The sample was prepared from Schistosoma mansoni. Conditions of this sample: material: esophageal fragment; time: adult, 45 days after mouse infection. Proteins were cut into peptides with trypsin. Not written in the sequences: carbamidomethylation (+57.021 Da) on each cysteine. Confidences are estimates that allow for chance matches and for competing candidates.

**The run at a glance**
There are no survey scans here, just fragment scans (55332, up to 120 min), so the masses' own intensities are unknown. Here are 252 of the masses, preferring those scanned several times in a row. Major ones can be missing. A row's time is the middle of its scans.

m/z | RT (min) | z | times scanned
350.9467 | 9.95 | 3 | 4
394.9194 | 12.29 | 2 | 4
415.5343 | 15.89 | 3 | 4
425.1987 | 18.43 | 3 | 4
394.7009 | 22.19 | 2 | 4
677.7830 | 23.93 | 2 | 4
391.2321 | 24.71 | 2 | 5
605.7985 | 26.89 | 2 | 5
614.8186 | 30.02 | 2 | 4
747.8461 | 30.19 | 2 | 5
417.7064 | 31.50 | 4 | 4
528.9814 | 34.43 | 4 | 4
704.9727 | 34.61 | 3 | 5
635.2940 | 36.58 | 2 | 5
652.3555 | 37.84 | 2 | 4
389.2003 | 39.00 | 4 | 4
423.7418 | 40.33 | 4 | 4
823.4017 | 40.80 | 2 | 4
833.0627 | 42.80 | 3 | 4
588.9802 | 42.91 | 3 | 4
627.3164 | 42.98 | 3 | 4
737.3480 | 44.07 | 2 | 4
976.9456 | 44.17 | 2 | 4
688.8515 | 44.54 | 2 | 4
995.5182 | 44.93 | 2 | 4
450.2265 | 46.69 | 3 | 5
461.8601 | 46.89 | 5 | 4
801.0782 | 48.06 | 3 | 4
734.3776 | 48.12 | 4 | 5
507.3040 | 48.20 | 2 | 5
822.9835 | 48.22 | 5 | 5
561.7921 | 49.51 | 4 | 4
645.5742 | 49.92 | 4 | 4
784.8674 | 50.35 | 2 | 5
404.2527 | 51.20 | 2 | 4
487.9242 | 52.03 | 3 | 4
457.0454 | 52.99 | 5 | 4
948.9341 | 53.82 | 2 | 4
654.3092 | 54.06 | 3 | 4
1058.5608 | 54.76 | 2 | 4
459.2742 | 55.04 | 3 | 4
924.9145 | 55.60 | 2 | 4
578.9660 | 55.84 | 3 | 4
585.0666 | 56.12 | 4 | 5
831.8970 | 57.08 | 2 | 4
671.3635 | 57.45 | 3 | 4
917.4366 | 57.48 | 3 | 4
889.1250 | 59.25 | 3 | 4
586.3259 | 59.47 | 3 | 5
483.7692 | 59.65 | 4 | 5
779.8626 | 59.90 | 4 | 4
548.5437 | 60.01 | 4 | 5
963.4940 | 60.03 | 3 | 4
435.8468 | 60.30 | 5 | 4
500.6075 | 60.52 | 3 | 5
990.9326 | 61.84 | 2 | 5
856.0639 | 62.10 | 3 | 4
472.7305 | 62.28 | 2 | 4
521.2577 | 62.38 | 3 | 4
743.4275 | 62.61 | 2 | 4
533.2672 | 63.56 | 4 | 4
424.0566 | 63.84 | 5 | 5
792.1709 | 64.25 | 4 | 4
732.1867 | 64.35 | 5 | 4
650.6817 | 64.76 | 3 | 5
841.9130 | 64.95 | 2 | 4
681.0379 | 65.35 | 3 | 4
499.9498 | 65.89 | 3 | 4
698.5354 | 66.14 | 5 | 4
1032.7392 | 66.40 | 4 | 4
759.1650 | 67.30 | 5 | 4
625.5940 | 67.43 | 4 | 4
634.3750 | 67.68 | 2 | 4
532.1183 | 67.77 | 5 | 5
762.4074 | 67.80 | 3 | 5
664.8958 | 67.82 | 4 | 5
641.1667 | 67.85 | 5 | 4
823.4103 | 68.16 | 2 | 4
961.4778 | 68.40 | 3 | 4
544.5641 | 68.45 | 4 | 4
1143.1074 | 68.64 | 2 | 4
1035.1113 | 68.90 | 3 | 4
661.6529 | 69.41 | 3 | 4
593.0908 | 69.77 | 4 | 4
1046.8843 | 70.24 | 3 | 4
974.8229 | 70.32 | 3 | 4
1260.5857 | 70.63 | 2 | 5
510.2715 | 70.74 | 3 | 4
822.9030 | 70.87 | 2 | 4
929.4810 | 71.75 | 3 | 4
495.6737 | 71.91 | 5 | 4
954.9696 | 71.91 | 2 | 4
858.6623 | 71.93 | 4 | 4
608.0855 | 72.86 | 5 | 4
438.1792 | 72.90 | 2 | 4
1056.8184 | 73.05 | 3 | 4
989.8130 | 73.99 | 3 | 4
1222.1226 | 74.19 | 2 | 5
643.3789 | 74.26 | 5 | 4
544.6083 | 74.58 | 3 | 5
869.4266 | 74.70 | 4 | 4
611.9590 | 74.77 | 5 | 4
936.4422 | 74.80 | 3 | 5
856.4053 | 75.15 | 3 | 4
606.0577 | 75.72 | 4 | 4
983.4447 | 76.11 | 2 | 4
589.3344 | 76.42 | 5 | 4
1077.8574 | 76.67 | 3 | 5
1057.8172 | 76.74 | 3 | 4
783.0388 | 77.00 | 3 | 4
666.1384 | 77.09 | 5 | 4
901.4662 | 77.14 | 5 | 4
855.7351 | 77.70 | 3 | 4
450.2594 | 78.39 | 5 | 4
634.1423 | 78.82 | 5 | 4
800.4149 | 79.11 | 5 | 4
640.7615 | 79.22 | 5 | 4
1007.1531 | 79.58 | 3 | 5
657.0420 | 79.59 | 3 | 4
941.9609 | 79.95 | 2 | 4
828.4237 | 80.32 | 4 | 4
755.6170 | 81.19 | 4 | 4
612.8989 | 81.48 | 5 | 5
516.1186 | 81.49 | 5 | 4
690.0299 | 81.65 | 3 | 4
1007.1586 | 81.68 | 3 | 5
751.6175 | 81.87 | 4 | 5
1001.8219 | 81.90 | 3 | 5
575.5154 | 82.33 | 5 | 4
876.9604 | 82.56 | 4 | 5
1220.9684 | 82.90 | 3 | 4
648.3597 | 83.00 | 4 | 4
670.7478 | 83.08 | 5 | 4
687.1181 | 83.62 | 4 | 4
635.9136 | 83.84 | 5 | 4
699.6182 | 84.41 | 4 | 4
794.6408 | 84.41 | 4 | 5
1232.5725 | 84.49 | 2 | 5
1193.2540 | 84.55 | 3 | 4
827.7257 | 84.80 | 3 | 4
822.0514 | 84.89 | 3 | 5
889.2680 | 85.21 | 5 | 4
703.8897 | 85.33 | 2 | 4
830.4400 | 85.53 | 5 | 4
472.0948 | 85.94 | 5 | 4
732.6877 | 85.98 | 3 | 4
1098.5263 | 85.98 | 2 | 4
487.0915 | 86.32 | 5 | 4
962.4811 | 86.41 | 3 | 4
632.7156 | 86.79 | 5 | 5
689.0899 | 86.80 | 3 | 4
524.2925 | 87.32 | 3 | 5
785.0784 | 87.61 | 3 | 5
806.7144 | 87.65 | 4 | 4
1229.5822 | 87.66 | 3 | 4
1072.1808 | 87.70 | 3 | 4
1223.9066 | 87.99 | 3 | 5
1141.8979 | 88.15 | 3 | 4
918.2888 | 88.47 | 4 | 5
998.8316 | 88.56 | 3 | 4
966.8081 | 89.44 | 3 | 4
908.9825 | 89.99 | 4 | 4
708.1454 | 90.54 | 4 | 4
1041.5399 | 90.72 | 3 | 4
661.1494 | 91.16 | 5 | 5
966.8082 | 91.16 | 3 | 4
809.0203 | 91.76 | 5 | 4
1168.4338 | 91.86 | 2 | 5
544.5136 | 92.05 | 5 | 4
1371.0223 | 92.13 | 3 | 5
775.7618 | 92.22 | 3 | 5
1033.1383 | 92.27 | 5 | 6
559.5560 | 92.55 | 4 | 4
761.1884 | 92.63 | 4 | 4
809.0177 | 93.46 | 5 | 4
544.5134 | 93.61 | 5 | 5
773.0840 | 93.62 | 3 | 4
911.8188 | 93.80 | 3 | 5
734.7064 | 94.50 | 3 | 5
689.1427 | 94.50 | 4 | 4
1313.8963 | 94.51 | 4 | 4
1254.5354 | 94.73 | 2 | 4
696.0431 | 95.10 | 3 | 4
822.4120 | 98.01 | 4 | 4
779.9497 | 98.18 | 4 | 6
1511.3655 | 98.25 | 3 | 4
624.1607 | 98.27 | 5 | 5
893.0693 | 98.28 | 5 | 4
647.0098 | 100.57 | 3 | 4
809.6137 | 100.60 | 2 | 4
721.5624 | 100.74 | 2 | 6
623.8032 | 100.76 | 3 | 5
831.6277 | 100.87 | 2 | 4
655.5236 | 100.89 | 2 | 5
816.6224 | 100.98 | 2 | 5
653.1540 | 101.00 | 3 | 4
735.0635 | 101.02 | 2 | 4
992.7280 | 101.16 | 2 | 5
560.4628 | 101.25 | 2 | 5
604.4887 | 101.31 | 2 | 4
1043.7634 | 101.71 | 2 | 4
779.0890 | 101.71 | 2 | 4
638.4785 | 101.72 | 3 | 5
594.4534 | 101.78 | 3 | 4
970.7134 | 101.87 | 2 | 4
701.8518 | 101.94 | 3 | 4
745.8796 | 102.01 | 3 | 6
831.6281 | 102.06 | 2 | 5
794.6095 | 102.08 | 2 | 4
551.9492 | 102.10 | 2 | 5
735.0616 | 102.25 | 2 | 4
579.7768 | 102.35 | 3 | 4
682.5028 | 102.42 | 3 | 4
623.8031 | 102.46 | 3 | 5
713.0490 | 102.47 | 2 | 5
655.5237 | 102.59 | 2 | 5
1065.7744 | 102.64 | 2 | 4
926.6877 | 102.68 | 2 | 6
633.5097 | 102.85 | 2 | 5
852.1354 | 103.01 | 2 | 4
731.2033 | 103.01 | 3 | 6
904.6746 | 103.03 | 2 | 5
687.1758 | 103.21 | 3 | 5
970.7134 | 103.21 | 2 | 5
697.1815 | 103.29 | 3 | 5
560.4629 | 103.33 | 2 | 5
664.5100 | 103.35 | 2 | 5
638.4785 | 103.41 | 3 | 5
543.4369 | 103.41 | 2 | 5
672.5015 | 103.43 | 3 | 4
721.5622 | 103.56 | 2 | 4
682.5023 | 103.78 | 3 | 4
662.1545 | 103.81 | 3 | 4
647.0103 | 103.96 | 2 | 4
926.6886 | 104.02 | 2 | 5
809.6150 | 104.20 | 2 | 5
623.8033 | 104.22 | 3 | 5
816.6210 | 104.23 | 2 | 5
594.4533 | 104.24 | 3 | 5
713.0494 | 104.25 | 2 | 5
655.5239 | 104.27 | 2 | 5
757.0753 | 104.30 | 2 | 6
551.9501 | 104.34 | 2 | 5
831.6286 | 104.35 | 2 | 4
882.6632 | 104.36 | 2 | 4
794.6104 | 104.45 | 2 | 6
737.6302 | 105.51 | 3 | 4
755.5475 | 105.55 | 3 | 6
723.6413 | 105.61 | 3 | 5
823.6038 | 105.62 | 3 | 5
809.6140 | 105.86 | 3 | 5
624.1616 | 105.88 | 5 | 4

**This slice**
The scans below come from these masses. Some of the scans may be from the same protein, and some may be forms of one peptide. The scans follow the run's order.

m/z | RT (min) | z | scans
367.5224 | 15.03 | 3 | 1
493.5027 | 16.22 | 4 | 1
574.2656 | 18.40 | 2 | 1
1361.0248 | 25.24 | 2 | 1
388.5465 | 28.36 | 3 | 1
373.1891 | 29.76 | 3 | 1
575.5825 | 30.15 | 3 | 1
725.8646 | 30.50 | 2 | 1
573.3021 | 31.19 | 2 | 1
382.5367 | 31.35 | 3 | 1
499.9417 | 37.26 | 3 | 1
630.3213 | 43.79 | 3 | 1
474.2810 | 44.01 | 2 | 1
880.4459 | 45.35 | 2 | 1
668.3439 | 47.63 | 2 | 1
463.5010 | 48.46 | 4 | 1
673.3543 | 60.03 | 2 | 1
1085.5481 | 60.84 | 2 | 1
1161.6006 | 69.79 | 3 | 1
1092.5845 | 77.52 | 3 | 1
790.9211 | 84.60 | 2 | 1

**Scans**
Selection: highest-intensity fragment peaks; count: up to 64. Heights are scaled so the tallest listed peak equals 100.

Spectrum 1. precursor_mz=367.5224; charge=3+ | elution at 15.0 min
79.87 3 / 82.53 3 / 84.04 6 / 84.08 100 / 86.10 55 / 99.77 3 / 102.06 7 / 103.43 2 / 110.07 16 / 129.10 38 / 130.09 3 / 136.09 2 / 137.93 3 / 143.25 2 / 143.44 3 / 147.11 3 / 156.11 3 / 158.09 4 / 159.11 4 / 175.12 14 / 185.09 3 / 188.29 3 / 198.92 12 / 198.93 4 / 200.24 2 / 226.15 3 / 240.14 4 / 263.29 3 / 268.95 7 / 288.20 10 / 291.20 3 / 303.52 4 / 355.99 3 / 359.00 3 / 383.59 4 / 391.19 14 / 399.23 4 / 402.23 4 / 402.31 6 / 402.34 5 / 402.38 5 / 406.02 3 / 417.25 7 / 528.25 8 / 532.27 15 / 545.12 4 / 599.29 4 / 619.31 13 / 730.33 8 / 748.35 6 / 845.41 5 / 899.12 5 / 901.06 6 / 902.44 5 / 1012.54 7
Fragment matches:
  175.12 y1 +R
  391.19 y3 +SE
  528.25 y4 +H
  599.29 y5 +A
  730.33 y6 +M
  158.09 y1-NH3
  84.04 imm. E-H2O
  84.08 imm. K-NH3
  86.10 imm. L/I
  102.06 imm. E
  110.07 imm. H
Putative peptide: IKEMAHSER
How sure: highly likely, 90%
From: Ribosome-binding protein 1 (Ribosome receptor protein) (MRRp), putative (A0A3Q0KSW7)

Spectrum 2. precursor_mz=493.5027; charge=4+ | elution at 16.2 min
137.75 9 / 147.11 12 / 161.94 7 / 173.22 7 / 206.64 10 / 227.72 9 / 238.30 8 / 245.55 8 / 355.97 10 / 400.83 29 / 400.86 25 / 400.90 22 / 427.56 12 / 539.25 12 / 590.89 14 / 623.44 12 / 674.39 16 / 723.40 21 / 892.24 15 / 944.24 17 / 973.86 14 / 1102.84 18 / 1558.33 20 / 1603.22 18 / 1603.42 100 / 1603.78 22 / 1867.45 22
Fragment matches: -
Putative peptide: unidentified

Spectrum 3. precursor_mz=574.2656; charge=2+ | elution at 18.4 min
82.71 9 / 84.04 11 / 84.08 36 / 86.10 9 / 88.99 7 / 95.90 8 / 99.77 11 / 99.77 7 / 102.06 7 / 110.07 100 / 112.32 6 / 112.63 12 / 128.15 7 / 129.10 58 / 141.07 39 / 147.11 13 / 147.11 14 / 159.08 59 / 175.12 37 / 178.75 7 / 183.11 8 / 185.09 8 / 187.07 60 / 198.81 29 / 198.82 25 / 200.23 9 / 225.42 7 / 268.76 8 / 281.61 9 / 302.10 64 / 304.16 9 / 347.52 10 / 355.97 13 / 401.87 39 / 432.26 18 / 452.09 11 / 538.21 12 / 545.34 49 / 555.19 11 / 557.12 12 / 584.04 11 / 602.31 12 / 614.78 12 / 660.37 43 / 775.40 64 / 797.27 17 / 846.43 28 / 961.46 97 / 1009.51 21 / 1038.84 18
Fragment matches:
  175.12 y1 +R
  304.16 y2 +E
  432.26 y3 +K
  545.34 y4 +L
  660.37 y5 +D
  775.40 y6 +D
  846.43 y7 +A
  961.46 y8 +D
  187.07 b2 +GE
  302.10 b3 +D
  159.08 a2
  84.04 imm. E-H2O
  84.08 imm. K-NH3
  86.10 imm. L/I
  102.06 imm. E
Putative peptide: GEDADDLKER
How sure: almost certain, 99%
From: Ribosome-binding protein 1 (Ribosome receptor protein) (MRRp), putative (A0A3Q0KSW7)

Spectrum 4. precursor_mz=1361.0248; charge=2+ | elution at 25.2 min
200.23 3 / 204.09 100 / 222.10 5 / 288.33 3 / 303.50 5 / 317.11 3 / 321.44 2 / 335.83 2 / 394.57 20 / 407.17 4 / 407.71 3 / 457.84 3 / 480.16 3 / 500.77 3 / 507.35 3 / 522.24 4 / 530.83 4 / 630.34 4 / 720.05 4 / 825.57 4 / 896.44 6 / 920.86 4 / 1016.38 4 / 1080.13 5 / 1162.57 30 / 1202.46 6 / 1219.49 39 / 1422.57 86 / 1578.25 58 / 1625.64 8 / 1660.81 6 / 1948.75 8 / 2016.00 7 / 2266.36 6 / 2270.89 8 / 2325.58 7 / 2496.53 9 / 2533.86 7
Fragment matches: -
Putative peptide: unidentified

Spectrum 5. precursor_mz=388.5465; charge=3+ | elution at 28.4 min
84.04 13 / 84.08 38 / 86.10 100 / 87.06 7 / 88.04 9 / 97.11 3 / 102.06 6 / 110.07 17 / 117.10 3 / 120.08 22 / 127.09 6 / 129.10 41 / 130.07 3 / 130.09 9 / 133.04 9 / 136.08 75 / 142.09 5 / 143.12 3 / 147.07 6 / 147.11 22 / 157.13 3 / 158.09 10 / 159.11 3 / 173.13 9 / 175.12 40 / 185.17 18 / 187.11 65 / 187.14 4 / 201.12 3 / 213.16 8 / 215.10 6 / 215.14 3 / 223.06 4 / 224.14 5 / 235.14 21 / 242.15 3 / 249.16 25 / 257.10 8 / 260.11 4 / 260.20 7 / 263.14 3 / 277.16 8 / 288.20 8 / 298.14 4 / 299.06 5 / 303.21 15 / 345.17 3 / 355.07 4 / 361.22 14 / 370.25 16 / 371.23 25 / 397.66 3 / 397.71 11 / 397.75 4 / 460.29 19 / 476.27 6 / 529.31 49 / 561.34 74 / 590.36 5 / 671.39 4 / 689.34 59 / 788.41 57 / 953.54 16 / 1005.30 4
Fragment matches:
  175.12 y1 +R
  303.21 y2 +K
  529.31 y4 +PE
  689.34 y5 +C
  345.17 y5++
  788.41 y6 +V
  263.14 b2 +VY
  158.09 y1-NH3
  235.14 a2
  185.17 internal-IV-CO
  213.16 internal-IV
  249.16 internal-YI-CO
  260.11 internal-VC
  277.16 internal-YI
  84.04 imm. E-H2O
  84.08 imm. K-NH3
  86.10 imm. L/I
  102.06 imm. E
  133.04 imm. C(cam)
  136.08 imm. Y
Putative peptide: VYIVCPEKR
How sure: almost certain, 99%
From: Putative integrin alpha-ps (A0A3Q0KSP5)

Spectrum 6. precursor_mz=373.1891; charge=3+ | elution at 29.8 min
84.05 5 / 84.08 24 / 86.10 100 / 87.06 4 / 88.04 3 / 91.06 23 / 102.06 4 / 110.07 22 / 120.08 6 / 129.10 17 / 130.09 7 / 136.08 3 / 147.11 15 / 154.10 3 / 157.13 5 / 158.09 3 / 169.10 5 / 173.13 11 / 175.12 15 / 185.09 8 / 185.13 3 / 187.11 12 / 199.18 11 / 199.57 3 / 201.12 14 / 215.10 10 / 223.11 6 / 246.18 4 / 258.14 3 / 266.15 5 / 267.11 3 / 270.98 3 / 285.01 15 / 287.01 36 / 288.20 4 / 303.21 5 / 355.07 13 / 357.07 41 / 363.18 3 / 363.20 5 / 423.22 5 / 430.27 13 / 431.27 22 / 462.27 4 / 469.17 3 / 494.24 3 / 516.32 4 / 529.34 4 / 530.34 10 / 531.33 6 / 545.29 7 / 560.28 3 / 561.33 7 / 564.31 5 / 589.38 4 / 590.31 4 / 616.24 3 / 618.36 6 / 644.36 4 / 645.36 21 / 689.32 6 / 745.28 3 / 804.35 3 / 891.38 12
Fragment matches:
  147.11 y1 +K
  423.22 y3 +FE
  560.28 y4 +H
  689.32 y5 +E
  804.35 y6 +D
  891.38 y7 +S
  129.10 y1-H2O
  130.09 y1-NH3
  258.14 y2-H2O
  199.18 a2
  469.17 internal-SDEH
  84.05 imm. E-H2O
  84.08 imm. K-NH3
  86.10 imm. L/I
  88.04 imm. D
  102.06 imm. E
  110.07 imm. H
  120.08 imm. F
Putative peptide: LLSDEHFEK
How sure: almost certain, 99%
From: Putative integrin alpha-ps (A0A3Q0KSP5)

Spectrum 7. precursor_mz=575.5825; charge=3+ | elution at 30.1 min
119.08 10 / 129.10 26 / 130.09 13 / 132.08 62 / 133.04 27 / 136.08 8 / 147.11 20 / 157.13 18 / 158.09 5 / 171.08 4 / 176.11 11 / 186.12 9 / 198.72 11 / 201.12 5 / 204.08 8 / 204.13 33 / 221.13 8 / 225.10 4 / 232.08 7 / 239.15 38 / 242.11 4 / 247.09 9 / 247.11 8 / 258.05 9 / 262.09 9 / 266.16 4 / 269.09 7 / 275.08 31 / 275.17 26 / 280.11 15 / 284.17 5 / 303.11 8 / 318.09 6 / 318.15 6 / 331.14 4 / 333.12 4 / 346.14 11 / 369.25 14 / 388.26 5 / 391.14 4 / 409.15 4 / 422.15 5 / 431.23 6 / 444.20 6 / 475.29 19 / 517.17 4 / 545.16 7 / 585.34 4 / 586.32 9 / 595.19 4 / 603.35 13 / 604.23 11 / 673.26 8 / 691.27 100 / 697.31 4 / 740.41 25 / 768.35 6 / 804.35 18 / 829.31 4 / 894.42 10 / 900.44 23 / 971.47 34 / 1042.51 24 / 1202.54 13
Fragment matches:
  147.11 y1 +K
  204.13 y2 +G
  275.17 y3 +A
  388.26 y4 +L
  475.29 y5 +S
  603.35 y6 +Q
  740.41 y7 +H
  900.44 y8 +C
  971.47 y9 +A
  1042.51 y10 +A
  1202.54 y11 +C
  275.08 b2 +NC
  422.15 b3 +F
  129.10 y1-H2O
  130.09 y1-NH3
  186.12 y2-H2O
  585.34 y6-H2O
  586.32 y6-NH3
  258.05 b2-NH3
  247.09 a2
  303.11 internal-CAA
  333.12 internal-TCA
  391.14 internal-CFT-H2O
  409.15 internal-CFT
  133.04 imm. C(cam)
Putative peptide: NCFTCAACHQSLAGK
How sure: almost certain, 99%
From: Putative four and A half lim domains (A0A3Q0KCF3)

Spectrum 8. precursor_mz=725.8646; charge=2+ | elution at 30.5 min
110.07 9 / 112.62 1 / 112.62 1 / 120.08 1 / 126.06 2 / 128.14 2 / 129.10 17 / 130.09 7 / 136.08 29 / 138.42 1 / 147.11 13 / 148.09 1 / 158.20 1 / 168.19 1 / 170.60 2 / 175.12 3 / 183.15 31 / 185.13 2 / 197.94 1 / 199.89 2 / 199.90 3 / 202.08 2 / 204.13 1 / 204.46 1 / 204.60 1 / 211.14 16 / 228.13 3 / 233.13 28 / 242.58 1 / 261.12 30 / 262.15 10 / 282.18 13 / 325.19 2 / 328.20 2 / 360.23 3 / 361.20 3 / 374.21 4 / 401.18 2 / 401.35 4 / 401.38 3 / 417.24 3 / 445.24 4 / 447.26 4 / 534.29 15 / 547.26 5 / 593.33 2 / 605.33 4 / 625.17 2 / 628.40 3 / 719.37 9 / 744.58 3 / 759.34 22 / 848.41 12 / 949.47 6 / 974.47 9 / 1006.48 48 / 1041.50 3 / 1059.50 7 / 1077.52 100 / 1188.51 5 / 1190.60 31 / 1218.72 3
Fragment matches:
  147.11 y1 +K
  360.23 y3 +NV
  447.26 y4 +S
  534.29 y5 +S
  605.33 y6 +A
  719.37 y7 +N
  848.41 y8 +E
  949.47 y9 +T
  1006.48 y10 +G
  1077.52 y11 +A
  1190.60 y12 +I
  261.12 b2 +YP
  374.21 b3 +I
  445.24 b4 +A
  129.10 y1-H2O
  130.09 y1-NH3
  1059.50 y11-H2O
  1188.51 b12-NH3
  233.13 a2
  183.15 internal-PI-CO
  185.13 internal-IA
  202.08 internal-SN
  211.14 internal-PI
  282.18 internal-PIA
  136.08 imm. Y
Putative peptide: YPIAGTENASSNVK
How sure: almost certain, 99%
From: Dipeptidyl-peptidase 9 (S09 family) (A0A5K4ELC1)

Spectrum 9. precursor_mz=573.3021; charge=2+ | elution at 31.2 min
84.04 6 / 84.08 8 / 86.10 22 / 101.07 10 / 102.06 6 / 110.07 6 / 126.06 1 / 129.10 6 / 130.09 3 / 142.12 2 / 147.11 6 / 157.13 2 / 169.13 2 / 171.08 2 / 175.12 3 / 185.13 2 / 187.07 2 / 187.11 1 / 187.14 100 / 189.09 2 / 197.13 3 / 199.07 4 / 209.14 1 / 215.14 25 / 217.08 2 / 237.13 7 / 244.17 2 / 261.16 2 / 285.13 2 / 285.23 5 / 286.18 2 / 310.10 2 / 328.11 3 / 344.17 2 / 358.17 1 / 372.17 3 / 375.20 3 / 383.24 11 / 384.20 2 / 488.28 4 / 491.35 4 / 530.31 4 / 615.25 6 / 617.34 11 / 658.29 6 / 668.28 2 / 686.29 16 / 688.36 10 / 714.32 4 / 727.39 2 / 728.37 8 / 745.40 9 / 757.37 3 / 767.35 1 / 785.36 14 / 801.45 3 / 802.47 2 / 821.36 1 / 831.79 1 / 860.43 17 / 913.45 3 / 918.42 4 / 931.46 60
Fragment matches:
  147.11 y1 +K
  383.24 y3 +HV
  530.31 y4 +F
  617.34 y5 +S
  745.40 y6 +Q
  860.43 y7 +D
  931.46 y8 +A
  215.14 b2 +TL
  286.18 b3 +A
  129.10 y1-H2O
  130.09 y1-NH3
  727.39 y6-H2O
  728.37 y6-NH3
  913.45 y8-H2O
  197.13 b2-H2O
  187.14 a2
  157.13 internal-LA-CO
  185.13 internal-LA
  187.07 internal-AD
  209.14 internal-HV-CO
  237.13 internal-HV
  285.13 internal-FH
  372.17 internal-SFH
  384.20 internal-FHV
  84.04 imm. Q-NH3
  84.08 imm. K-NH3
  86.10 imm. L/I
  101.07 imm. Q
  110.07 imm. H
Putative peptide: TLADQSFHVK
How sure: almost certain, 99%
From: Putative four and A half lim domains (A0A3Q0KCF3)
Looks chimeric with: ESEIAELNNK, charge 2, m/z 573.78; its peaks: b2 217.08, y2 261.16, y3 375.20, y4 488.28, y6 688.36, y7 801.45

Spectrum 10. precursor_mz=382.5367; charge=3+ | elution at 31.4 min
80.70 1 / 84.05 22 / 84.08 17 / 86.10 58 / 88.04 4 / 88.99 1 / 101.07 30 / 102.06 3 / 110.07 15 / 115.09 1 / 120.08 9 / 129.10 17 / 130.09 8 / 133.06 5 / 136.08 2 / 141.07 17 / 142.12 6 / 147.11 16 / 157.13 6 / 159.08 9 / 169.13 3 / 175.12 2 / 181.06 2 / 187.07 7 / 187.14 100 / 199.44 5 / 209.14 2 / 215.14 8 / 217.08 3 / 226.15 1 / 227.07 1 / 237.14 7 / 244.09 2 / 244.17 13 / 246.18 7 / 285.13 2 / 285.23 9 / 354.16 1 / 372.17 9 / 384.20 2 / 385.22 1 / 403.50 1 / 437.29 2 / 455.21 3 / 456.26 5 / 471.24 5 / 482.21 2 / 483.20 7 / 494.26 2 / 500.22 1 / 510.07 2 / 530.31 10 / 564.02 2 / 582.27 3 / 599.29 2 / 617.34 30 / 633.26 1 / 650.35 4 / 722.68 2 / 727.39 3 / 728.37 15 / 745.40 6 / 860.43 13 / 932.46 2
Same neutral mass as scan 9, in a different charge state and at about the same time. Recurring here: scan 9's b2, y1, y4, y5, y6 and y7.
Fragment matches:
  147.11 y1 +K
  246.18 y2 +V
  530.31 y4 +FH
  617.34 y5 +S
  745.40 y6 +Q
  860.43 y7 +D
  215.14 b2 +TL
  129.10 y1-H2O
  130.09 y1-NH3
  727.39 y6-H2O
  728.37 y6-NH3
  187.14 a2
  159.08 internal-AD-CO
  187.07 internal-AD
  209.14 internal-HV-CO
  237.14 internal-HV
  244.09 internal-DQ
  285.13 internal-FH
  354.16 internal-SFH-H2O
  372.17 internal-SFH
  384.20 internal-FHV
  471.24 internal-SFHV
  500.22 internal-QSFH
  84.05 imm. Q-NH3
  84.08 imm. K-NH3
  86.10 imm. L/I
  88.04 imm. D
  101.07 imm. Q
  110.07 imm. H
  120.08 imm. F
Putative peptide: TLADQSFHVK
How sure: almost certain, 99%
From: Putative four and A half lim domains (A0A3Q0KCF3)

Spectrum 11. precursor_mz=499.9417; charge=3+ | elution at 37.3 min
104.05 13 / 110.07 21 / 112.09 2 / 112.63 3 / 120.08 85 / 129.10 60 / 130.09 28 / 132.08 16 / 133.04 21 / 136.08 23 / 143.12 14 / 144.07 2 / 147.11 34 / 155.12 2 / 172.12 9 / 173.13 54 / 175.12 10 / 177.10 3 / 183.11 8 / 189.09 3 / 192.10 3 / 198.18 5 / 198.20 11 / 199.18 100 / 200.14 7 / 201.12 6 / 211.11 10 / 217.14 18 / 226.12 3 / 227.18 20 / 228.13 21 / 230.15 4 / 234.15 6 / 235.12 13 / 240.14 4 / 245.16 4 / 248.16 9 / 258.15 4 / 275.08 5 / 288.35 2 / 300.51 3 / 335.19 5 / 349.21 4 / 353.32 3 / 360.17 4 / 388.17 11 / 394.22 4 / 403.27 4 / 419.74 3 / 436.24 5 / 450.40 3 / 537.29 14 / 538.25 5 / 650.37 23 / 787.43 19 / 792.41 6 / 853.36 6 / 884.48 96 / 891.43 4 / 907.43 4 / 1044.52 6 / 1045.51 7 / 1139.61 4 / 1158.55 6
Fragment matches:
  147.11 y1 +K
  248.16 y2 +T
  335.19 y3 +S
  436.24 y4 +T
  537.29 y5 +T
  650.37 y6 +L
  787.43 y7 +H
  394.22 y7++
  884.48 y8 +P
  1044.52 y9 +C
  1158.55 y10 +N
  227.18 b2 +II
  129.10 y1-H2O
  130.09 y1-NH3
  230.15 y2-H2O
  199.18 a2
  189.09 internal-TS
  200.14 internal-LN-CO
  228.13 internal-LN
  235.12 internal-PH
  275.08 internal-NC
  388.17 internal-LNC
  110.07 imm. H
  133.04 imm. C(cam)
Putative peptide: IILNCPHLTTSTK
How sure: almost certain, 99%
From: Putative integrin alpha-ps (A0A3Q0KSP5)

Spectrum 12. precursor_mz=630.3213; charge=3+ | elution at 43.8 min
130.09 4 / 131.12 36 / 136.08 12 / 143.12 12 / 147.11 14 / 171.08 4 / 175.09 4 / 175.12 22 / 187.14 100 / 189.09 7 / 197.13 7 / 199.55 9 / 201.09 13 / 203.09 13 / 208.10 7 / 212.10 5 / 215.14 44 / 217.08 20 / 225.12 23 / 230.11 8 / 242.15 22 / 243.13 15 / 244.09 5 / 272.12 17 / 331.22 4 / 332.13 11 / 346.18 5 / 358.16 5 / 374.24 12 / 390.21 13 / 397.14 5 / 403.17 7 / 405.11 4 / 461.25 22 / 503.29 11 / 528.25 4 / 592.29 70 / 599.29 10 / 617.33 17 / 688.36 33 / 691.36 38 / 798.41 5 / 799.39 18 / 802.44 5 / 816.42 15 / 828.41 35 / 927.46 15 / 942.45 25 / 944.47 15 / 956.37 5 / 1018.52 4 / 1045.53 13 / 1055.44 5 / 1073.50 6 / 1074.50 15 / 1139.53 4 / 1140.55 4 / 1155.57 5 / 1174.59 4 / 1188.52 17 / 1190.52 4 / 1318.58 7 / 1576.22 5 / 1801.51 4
Fragment matches:
  147.11 y1 +K
  374.24 y3 +NL
  617.33 y5 +NE
  688.36 y6 +A
  816.42 y7 +Q
  1045.53 y9 +TQ
  215.14 b2 +TL
  346.18 b3 +M
  130.09 y1-NH3
  798.41 y7-H2O
  799.39 y7-NH3
  1155.57 y10-H2O
  197.13 b2-H2O
  528.25 b5-H2O
  599.29 b6-H2O
  927.46 b9-H2O
  187.14 a2
  272.12 internal-AEA
  332.13 internal-MAE
  403.17 internal-MAEA
Putative peptide: TLMAEAVQTQQANENLK
How sure: almost certain, 99%
From: Ribosome-binding protein 1 (Ribosome receptor protein) (MRRp), putative (A0A3Q0KSW7)
Looks chimeric with: LQSELEDMNHVMASQR, charge 3, m/z 629.96; its peaks: y1 175.12, b2 242.15, y3 390.21, y4 461.25, y5 592.29, y6 691.36, y7 828.41, y8 942.45, y9 1073.50, y10 1188.52

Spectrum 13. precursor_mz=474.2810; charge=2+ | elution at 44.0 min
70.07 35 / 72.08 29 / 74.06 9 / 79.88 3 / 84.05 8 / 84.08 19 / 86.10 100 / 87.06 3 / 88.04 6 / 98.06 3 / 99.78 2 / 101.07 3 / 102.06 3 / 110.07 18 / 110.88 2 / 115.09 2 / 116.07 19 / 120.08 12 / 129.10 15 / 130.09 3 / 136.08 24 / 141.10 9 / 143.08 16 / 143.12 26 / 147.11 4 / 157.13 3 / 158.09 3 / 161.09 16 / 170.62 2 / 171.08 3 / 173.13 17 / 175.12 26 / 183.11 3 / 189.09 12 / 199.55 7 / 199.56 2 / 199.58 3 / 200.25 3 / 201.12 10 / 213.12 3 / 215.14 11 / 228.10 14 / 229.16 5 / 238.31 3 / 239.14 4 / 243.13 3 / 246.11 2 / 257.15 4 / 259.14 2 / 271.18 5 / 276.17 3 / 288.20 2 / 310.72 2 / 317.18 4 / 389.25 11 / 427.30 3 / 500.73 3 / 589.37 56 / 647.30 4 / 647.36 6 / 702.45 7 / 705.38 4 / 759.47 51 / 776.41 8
Fragment matches:
  175.12 y1 +R
  276.17 y2 +T
  389.25 y3 +L
  589.37 y5 +SI
  702.45 y6 +L
  759.47 y7 +G
  189.09 b2 +ST
  246.11 b3 +G
  158.09 y1-NH3
  259.14 y2-NH3
  171.08 b2-H2O
  228.10 b3-H2O
  161.09 a2
  173.13 internal-LS-CO
  183.11 internal-LS-H2O
  201.12 internal-LS
  215.14 internal-LT
  74.06 imm. T
  86.10 imm. L/I
Putative peptide: STGLSILTR
How sure: almost certain, 99%
From: Putative integrin alpha-ps (A0A3Q0KSP5)

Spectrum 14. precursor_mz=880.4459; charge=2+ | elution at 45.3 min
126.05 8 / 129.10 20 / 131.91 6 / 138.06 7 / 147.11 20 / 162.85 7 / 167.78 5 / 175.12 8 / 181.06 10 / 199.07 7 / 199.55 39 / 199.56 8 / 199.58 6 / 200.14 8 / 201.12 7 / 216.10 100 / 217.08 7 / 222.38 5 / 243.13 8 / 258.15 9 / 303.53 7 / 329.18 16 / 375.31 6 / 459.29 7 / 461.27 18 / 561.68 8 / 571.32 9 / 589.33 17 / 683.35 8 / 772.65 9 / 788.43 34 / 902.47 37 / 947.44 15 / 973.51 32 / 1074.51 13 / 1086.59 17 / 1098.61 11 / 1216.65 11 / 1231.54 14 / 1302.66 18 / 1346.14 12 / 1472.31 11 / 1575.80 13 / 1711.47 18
Fragment matches:
  147.11 y1 +K
  461.27 y4 +SVQ
  589.33 y5 +Q
  788.43 y7 +AQ
  902.47 y8 +N
  973.51 y9 +A
  1086.59 y10 +L
  1302.66 y12 +SE
  216.10 b2 +SQ
  329.18 b3 +L
  129.10 y1-H2O
  258.15 y2-NH3
  571.32 y5-H2O
  199.07 b2-NH3
  217.08 internal-ES
  243.13 internal-LE
Putative peptide: SQLESELANAQQSVQK
How sure: almost certain, 99%
From: Ribosome-binding protein 1 (Ribosome receptor protein) (MRRp), putative (A0A3Q0KSW7)

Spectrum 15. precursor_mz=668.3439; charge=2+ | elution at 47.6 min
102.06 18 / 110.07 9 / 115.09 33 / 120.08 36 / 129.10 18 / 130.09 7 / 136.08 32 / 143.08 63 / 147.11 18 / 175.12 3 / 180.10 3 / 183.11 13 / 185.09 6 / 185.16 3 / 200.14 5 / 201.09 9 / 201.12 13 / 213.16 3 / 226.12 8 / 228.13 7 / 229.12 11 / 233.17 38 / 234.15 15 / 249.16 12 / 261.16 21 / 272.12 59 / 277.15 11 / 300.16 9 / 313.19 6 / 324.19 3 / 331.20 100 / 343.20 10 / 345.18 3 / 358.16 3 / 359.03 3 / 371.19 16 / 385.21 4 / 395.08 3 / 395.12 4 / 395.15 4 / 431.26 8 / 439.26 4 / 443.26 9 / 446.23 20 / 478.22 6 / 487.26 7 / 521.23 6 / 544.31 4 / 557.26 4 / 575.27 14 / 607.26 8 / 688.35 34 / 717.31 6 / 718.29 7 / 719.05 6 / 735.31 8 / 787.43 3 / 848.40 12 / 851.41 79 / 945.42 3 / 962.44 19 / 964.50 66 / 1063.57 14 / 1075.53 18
Fragment matches:
  147.11 y1 +K
  234.15 y2 +S
  478.22 y4 +DE
  607.26 y5 +E
  735.31 y6 +Q
  848.40 y7 +I
  962.44 y8 +N
  1075.53 y9 +I
  261.16 b2 +IF
  129.10 y1-H2O
  130.09 y1-NH3
  345.18 y3-H2O
  717.31 y6-H2O
  718.29 y6-NH3
  945.42 y8-NH3
  233.17 a2
  102.06 imm. E
  120.08 imm. F
Putative peptide: IFINIQEDESK
How sure: almost certain, 99%
From: Putative 4-hydroxyphenylpyruvate dioxygenase (A0A5K4E9B3)
Looks chimeric with: AAEVLYLEDPSK, charge 2, m/z 667.85; its peaks: b2 143.08, b3 272.12, y3 331.20, b4 371.19, y4 446.23, y5 575.27, y6 688.35, y7 851.41, y8 964.50, y9 1063.57

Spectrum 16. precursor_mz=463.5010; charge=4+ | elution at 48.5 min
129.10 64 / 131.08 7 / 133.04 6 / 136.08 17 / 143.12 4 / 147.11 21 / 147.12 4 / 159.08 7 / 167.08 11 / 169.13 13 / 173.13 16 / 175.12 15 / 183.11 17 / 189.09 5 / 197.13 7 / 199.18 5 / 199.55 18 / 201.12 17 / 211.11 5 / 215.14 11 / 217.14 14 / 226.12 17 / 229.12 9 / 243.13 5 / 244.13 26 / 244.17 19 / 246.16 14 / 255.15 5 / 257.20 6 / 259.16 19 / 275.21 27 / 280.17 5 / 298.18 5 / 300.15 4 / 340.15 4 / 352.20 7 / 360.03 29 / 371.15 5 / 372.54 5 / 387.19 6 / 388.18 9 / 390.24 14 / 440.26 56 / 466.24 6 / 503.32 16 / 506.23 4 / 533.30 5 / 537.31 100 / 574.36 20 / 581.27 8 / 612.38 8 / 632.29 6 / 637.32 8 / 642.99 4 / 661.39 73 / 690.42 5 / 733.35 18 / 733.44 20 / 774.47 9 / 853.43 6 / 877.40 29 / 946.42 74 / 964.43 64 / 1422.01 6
Fragment matches:
  147.11 y1 +K
  275.21 y2 +K
  390.24 y3 +D
  503.32 y4 +L
  574.36 y5 +A
  661.39 y6 +S
  774.47 y7 +L
  388.18 b3 +CAR
  632.29 b5 +PF
  733.35 b6 +T
  877.40 b8 +SG
  964.43 b9 +S
  129.10 y1-H2O
  257.20 y2-H2O
  371.15 b3-NH3
  946.42 b9-H2O
  133.04 a1
  300.15 internal-ALD
  387.19 internal-SALD
Putative peptide: CARPFTSGSILSALDKK
How sure: almost certain, 99%
From: Putative four and A half lim domains (A0A3Q0KCF3)

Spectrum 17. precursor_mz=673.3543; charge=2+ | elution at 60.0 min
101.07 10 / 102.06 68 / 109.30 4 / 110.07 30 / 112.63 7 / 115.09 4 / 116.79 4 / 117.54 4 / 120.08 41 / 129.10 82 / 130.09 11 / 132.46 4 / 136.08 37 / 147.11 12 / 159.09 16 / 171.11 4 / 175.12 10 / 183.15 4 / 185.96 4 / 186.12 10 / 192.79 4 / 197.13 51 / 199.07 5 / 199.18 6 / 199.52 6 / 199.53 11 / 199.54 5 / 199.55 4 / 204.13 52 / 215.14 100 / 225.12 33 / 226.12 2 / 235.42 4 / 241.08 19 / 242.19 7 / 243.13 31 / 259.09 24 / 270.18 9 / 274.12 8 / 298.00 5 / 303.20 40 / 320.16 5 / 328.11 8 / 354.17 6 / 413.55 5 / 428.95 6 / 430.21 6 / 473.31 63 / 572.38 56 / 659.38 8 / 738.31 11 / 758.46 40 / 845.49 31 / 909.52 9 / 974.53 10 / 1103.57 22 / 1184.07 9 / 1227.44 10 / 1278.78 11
Fragment matches:
  147.11 y1 +K
  204.13 y2 +G
  303.20 y3 +V
  473.31 y5 +GL
  572.38 y6 +V
  758.46 y7 +W
  845.49 y8 +S
  974.53 y9 +E
  1103.57 y10 +E
  243.13 b2 +EL
  129.10 y1-H2O
  130.09 y1-NH3
  186.12 y2-H2O
  225.12 b2-H2O
  354.17 b3-H2O
  102.06 a1
  215.14 a2
  171.11 internal-GL
  241.08 internal-EE-H2O
  259.09 internal-EE
  270.18 internal-VGL
  274.12 internal-SW
  430.21 internal-SWVG
  159.09 imm. W
Putative peptide: ELEESWVGLVGK
How sure: almost certain, 99%
From: Pre-mRNA-splicing factor SPF27 (G4M164)

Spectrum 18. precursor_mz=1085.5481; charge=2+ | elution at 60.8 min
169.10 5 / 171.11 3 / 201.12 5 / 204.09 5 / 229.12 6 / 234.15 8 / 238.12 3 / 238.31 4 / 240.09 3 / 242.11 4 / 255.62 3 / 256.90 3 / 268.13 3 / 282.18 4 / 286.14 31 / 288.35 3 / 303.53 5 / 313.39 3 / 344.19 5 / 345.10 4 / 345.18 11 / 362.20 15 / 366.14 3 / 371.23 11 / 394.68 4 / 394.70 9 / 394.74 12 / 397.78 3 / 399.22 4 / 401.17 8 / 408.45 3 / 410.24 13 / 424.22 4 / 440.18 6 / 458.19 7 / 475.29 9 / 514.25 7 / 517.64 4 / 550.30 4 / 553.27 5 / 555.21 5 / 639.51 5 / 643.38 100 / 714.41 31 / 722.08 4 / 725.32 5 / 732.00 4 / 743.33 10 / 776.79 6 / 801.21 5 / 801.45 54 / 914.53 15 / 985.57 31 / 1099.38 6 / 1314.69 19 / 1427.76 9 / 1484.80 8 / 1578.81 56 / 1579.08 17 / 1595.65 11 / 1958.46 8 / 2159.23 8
Fragment matches:
  234.15 y2 +SK
  362.20 y3 +Q
  475.29 y4 +I
  643.38 y6 +PA
  714.41 y7 +A
  801.45 y8 +S
  914.53 y9 +I
  985.57 y10 +A
  1314.69 y13 +DDV
  1484.80 y15 +GI
  171.11 b2 +LG
  286.14 b3 +D
  399.22 b4 +I
  514.25 b5 +D
  743.33 b8 +GDG
  344.19 y3-H2O
  345.18 y3-NH3
  268.13 b3-H2O
  553.27 b6-H2O
  725.32 b8-H2O
  371.23 a4
  169.10 internal-AP
  201.12 internal-IS
  229.12 internal-DI
  282.18 internal-PAI
  345.10 internal-DGDG
  401.17 internal-GDID
  410.24 internal-PAIQ
Putative peptide: LGDIDGDGIDDVAISAPAIQSK
How sure: almost certain, 99%
From: Putative integrin alpha-ps (A0A3Q0KSP5)

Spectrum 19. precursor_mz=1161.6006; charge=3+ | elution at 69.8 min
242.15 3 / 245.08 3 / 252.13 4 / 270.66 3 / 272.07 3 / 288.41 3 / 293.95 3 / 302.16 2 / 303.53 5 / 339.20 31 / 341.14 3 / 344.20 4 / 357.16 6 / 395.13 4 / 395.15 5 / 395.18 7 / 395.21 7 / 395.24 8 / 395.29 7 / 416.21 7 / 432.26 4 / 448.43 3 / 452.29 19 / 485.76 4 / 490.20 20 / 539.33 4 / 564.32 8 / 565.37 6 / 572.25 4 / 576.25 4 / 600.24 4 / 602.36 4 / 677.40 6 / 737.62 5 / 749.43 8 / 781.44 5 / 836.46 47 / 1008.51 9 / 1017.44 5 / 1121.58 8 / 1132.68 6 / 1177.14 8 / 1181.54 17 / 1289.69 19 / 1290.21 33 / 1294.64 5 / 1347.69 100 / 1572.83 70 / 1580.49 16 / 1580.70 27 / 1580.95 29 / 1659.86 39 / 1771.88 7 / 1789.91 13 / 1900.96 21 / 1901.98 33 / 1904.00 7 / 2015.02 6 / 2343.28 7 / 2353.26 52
Fragment matches:
  432.26 y4
  602.36 y6 +GI
  749.43 y7 +F
  836.46 y8 +S
  1008.51 y10 +GD
  1121.58 y11 +I
  1347.69 y13 +PE
  1572.83 y15 +PK
  1659.86 y16 +S
  1901.98 y18 +IE
  2353.26 y22
  1177.14 y22++
  1289.69 y24++ +PQ
  416.21 b4
  576.25 b5 +C
  1771.88 y17-NH3
  242.15 internal-LQ
  339.20 internal-QPL
  341.14 internal-DPQ
  452.29 internal-PLQI
  490.20 internal-CTLD
  564.32 internal-PQPLQ
  565.37 internal-PLQII
  677.40 internal-PQPLQI
Putative peptide: VTSQCTLDPQPLQIIESPKPEIGDSFGIGLSR
How sure: highly likely, 90%
From: Putative integrin alpha-ps (A0A3Q0KSP5)

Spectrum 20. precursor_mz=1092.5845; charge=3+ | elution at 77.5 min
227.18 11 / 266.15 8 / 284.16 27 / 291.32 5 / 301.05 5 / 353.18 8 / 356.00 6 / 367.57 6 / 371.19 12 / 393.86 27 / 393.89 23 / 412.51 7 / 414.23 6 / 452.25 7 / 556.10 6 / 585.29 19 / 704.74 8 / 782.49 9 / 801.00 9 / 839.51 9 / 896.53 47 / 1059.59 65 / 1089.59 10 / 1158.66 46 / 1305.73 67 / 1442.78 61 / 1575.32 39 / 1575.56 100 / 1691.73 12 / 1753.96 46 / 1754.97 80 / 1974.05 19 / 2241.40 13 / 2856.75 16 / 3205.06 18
Fragment matches:
  782.49 y7
  839.51 y8 +G
  896.53 y9 +G
  1059.59 y10 +Y
  1158.66 y11 +V
  1305.73 y12 +F
  1442.78 y13 +H
  1753.96 y16 +PTL
  1974.05 y18 +GY
  227.18 b2 +LL
  266.15 internal-PVS-H2O
  284.16 internal-PVS
  371.19 internal-PVSS
  585.29 internal-PVSSVD
  1754.97 y16 M+1
Putative peptide: LLPVSSVDSVSFAGYPTLHFVYGGPGIQLVR
How sure: highly likely, 90%
From: Dipeptidyl-peptidase 9 (S09 family) (A0A5K4ELC1)

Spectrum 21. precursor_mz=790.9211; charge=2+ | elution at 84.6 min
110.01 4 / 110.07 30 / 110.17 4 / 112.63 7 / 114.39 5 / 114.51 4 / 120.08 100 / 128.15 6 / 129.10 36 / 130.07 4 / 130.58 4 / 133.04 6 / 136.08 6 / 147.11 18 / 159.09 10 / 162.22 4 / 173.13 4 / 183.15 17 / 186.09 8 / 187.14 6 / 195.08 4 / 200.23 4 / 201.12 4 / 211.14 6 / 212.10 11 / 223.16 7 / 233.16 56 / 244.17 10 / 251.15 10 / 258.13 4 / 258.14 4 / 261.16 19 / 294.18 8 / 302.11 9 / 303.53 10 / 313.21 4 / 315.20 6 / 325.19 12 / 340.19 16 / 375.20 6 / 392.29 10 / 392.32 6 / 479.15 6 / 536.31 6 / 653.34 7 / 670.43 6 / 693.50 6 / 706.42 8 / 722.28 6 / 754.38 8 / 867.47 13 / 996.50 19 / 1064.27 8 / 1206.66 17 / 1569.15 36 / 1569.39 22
Fragment matches:
  147.11 y1 +K
  294.18 y2 +F
  653.34 y5 +LMD
  754.38 y6 +T
  867.47 y7 +L
  996.50 y8 +E
  1206.66 y10 +PL
  261.16 b2 +FI
  375.20 b3 +N
  129.10 y1-H2O
  233.16 a2
  183.15 internal-PL-CO
  211.14 internal-PL
  212.10 internal-NP
  325.19 internal-INP
  340.19 internal-PLE
  120.08 imm. F
Putative peptide: FINPLELTLMDFK
How sure: almost certain, 99%
From: Putative integrin alpha-ps (A0A3Q0KSP5)

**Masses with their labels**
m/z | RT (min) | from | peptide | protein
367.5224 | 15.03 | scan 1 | IKEMAHSER | Ribosome-binding protein 1 (Ribosome receptor protein) (MRRp), putative (A0A3Q0KSW7)
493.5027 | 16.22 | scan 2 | unknown | -
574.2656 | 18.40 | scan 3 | GEDADDLKER | Ribosome-binding protein 1 (Ribosome receptor protein) (MRRp), putative (A0A3Q0KSW7)
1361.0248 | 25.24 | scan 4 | unknown | -
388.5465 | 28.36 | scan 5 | VYIVCPEKR | Putative integrin alpha-ps (A0A3Q0KSP5)
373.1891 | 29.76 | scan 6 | LLSDEHFEK | Putative integrin alpha-ps (A0A3Q0KSP5)
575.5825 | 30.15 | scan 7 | NCFTCAACHQSLAGK | Putative four and A half lim domains (A0A3Q0KCF3)
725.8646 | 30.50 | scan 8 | YPIAGTENASSNVK | Dipeptidyl-peptidase 9 (S09 family) (A0A5K4ELC1)
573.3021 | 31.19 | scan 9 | TLADQSFHVK | Putative four and A half lim domains (A0A3Q0KCF3)
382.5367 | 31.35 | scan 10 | TLADQSFHVK | Putative four and A half lim domains (A0A3Q0KCF3)
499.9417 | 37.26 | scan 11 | IILNCPHLTTSTK | Putative integrin alpha-ps (A0A3Q0KSP5)
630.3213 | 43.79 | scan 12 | TLMAEAVQTQQANENLK | Ribosome-binding protein 1 (Ribosome receptor protein) (MRRp), putative (A0A3Q0KSW7)
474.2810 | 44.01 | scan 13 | STGLSILTR | Putative integrin alpha-ps (A0A3Q0KSP5)
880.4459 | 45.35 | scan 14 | SQLESELANAQQSVQK | Ribosome-binding protein 1 (Ribosome receptor protein) (MRRp), putative (A0A3Q0KSW7)
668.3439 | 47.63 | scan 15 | IFINIQEDESK | Putative 4-hydroxyphenylpyruvate dioxygenase (A0A5K4E9B3)
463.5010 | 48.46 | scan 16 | CARPFTSGSILSALDKK | Putative four and A half lim domains (A0A3Q0KCF3)
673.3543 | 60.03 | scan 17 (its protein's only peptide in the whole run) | ELEESWVGLVGK | Pre-mRNA-splicing factor SPF27 (G4M164) (rests on one peptide)
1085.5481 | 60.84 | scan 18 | LGDIDGDGIDDVAISAPAIQSK | Putative integrin alpha-ps (A0A3Q0KSP5)
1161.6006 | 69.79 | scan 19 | VTSQCTLDPQPLQIIESPKPEIGDSFGIGLSR | Putative integrin alpha-ps (A0A3Q0KSP5)
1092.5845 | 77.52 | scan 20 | LLPVSSVDSVSFAGYPTLHFVYGGPGIQLVR | Dipeptidyl-peptidase 9 (S09 family) (A0A5K4ELC1)
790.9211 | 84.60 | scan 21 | FINPLELTLMDFK | Putative integrin alpha-ps (A0A3Q0KSP5)

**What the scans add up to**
- Scans 1, 3, 12 and 14: 4 peptides of Ribosome-binding protein 1 (Ribosome receptor protein) (MRRp), putative (A0A3Q0KSW7). These scans cover residues 159-168, 259-267 and 638-670 of its 762 residues.
- Scans 5, 6, 11, 13, 18, 19 and 21: 7 peptides of Putative integrin alpha-ps (A0A3Q0KSP5). These scans cover residues 453-461, 487-508, 531-562, 853-861, 1125-1137, 1202-1214 and 1454-1462 of its 1535 residues.
- Scans 7, 9, 10 and 16: 3 peptides of Putative four and A half lim domains (A0A3Q0KCF3). These scans cover residues 9-25, 39-48 and 90-104 of its 119 residues.
- Scans 8 and 20: 2 peptides of Dipeptidyl-peptidase 9 (S09 family) (A0A5K4ELC1). These scans cover residues 272-285 and 740-770 of its 987 residues.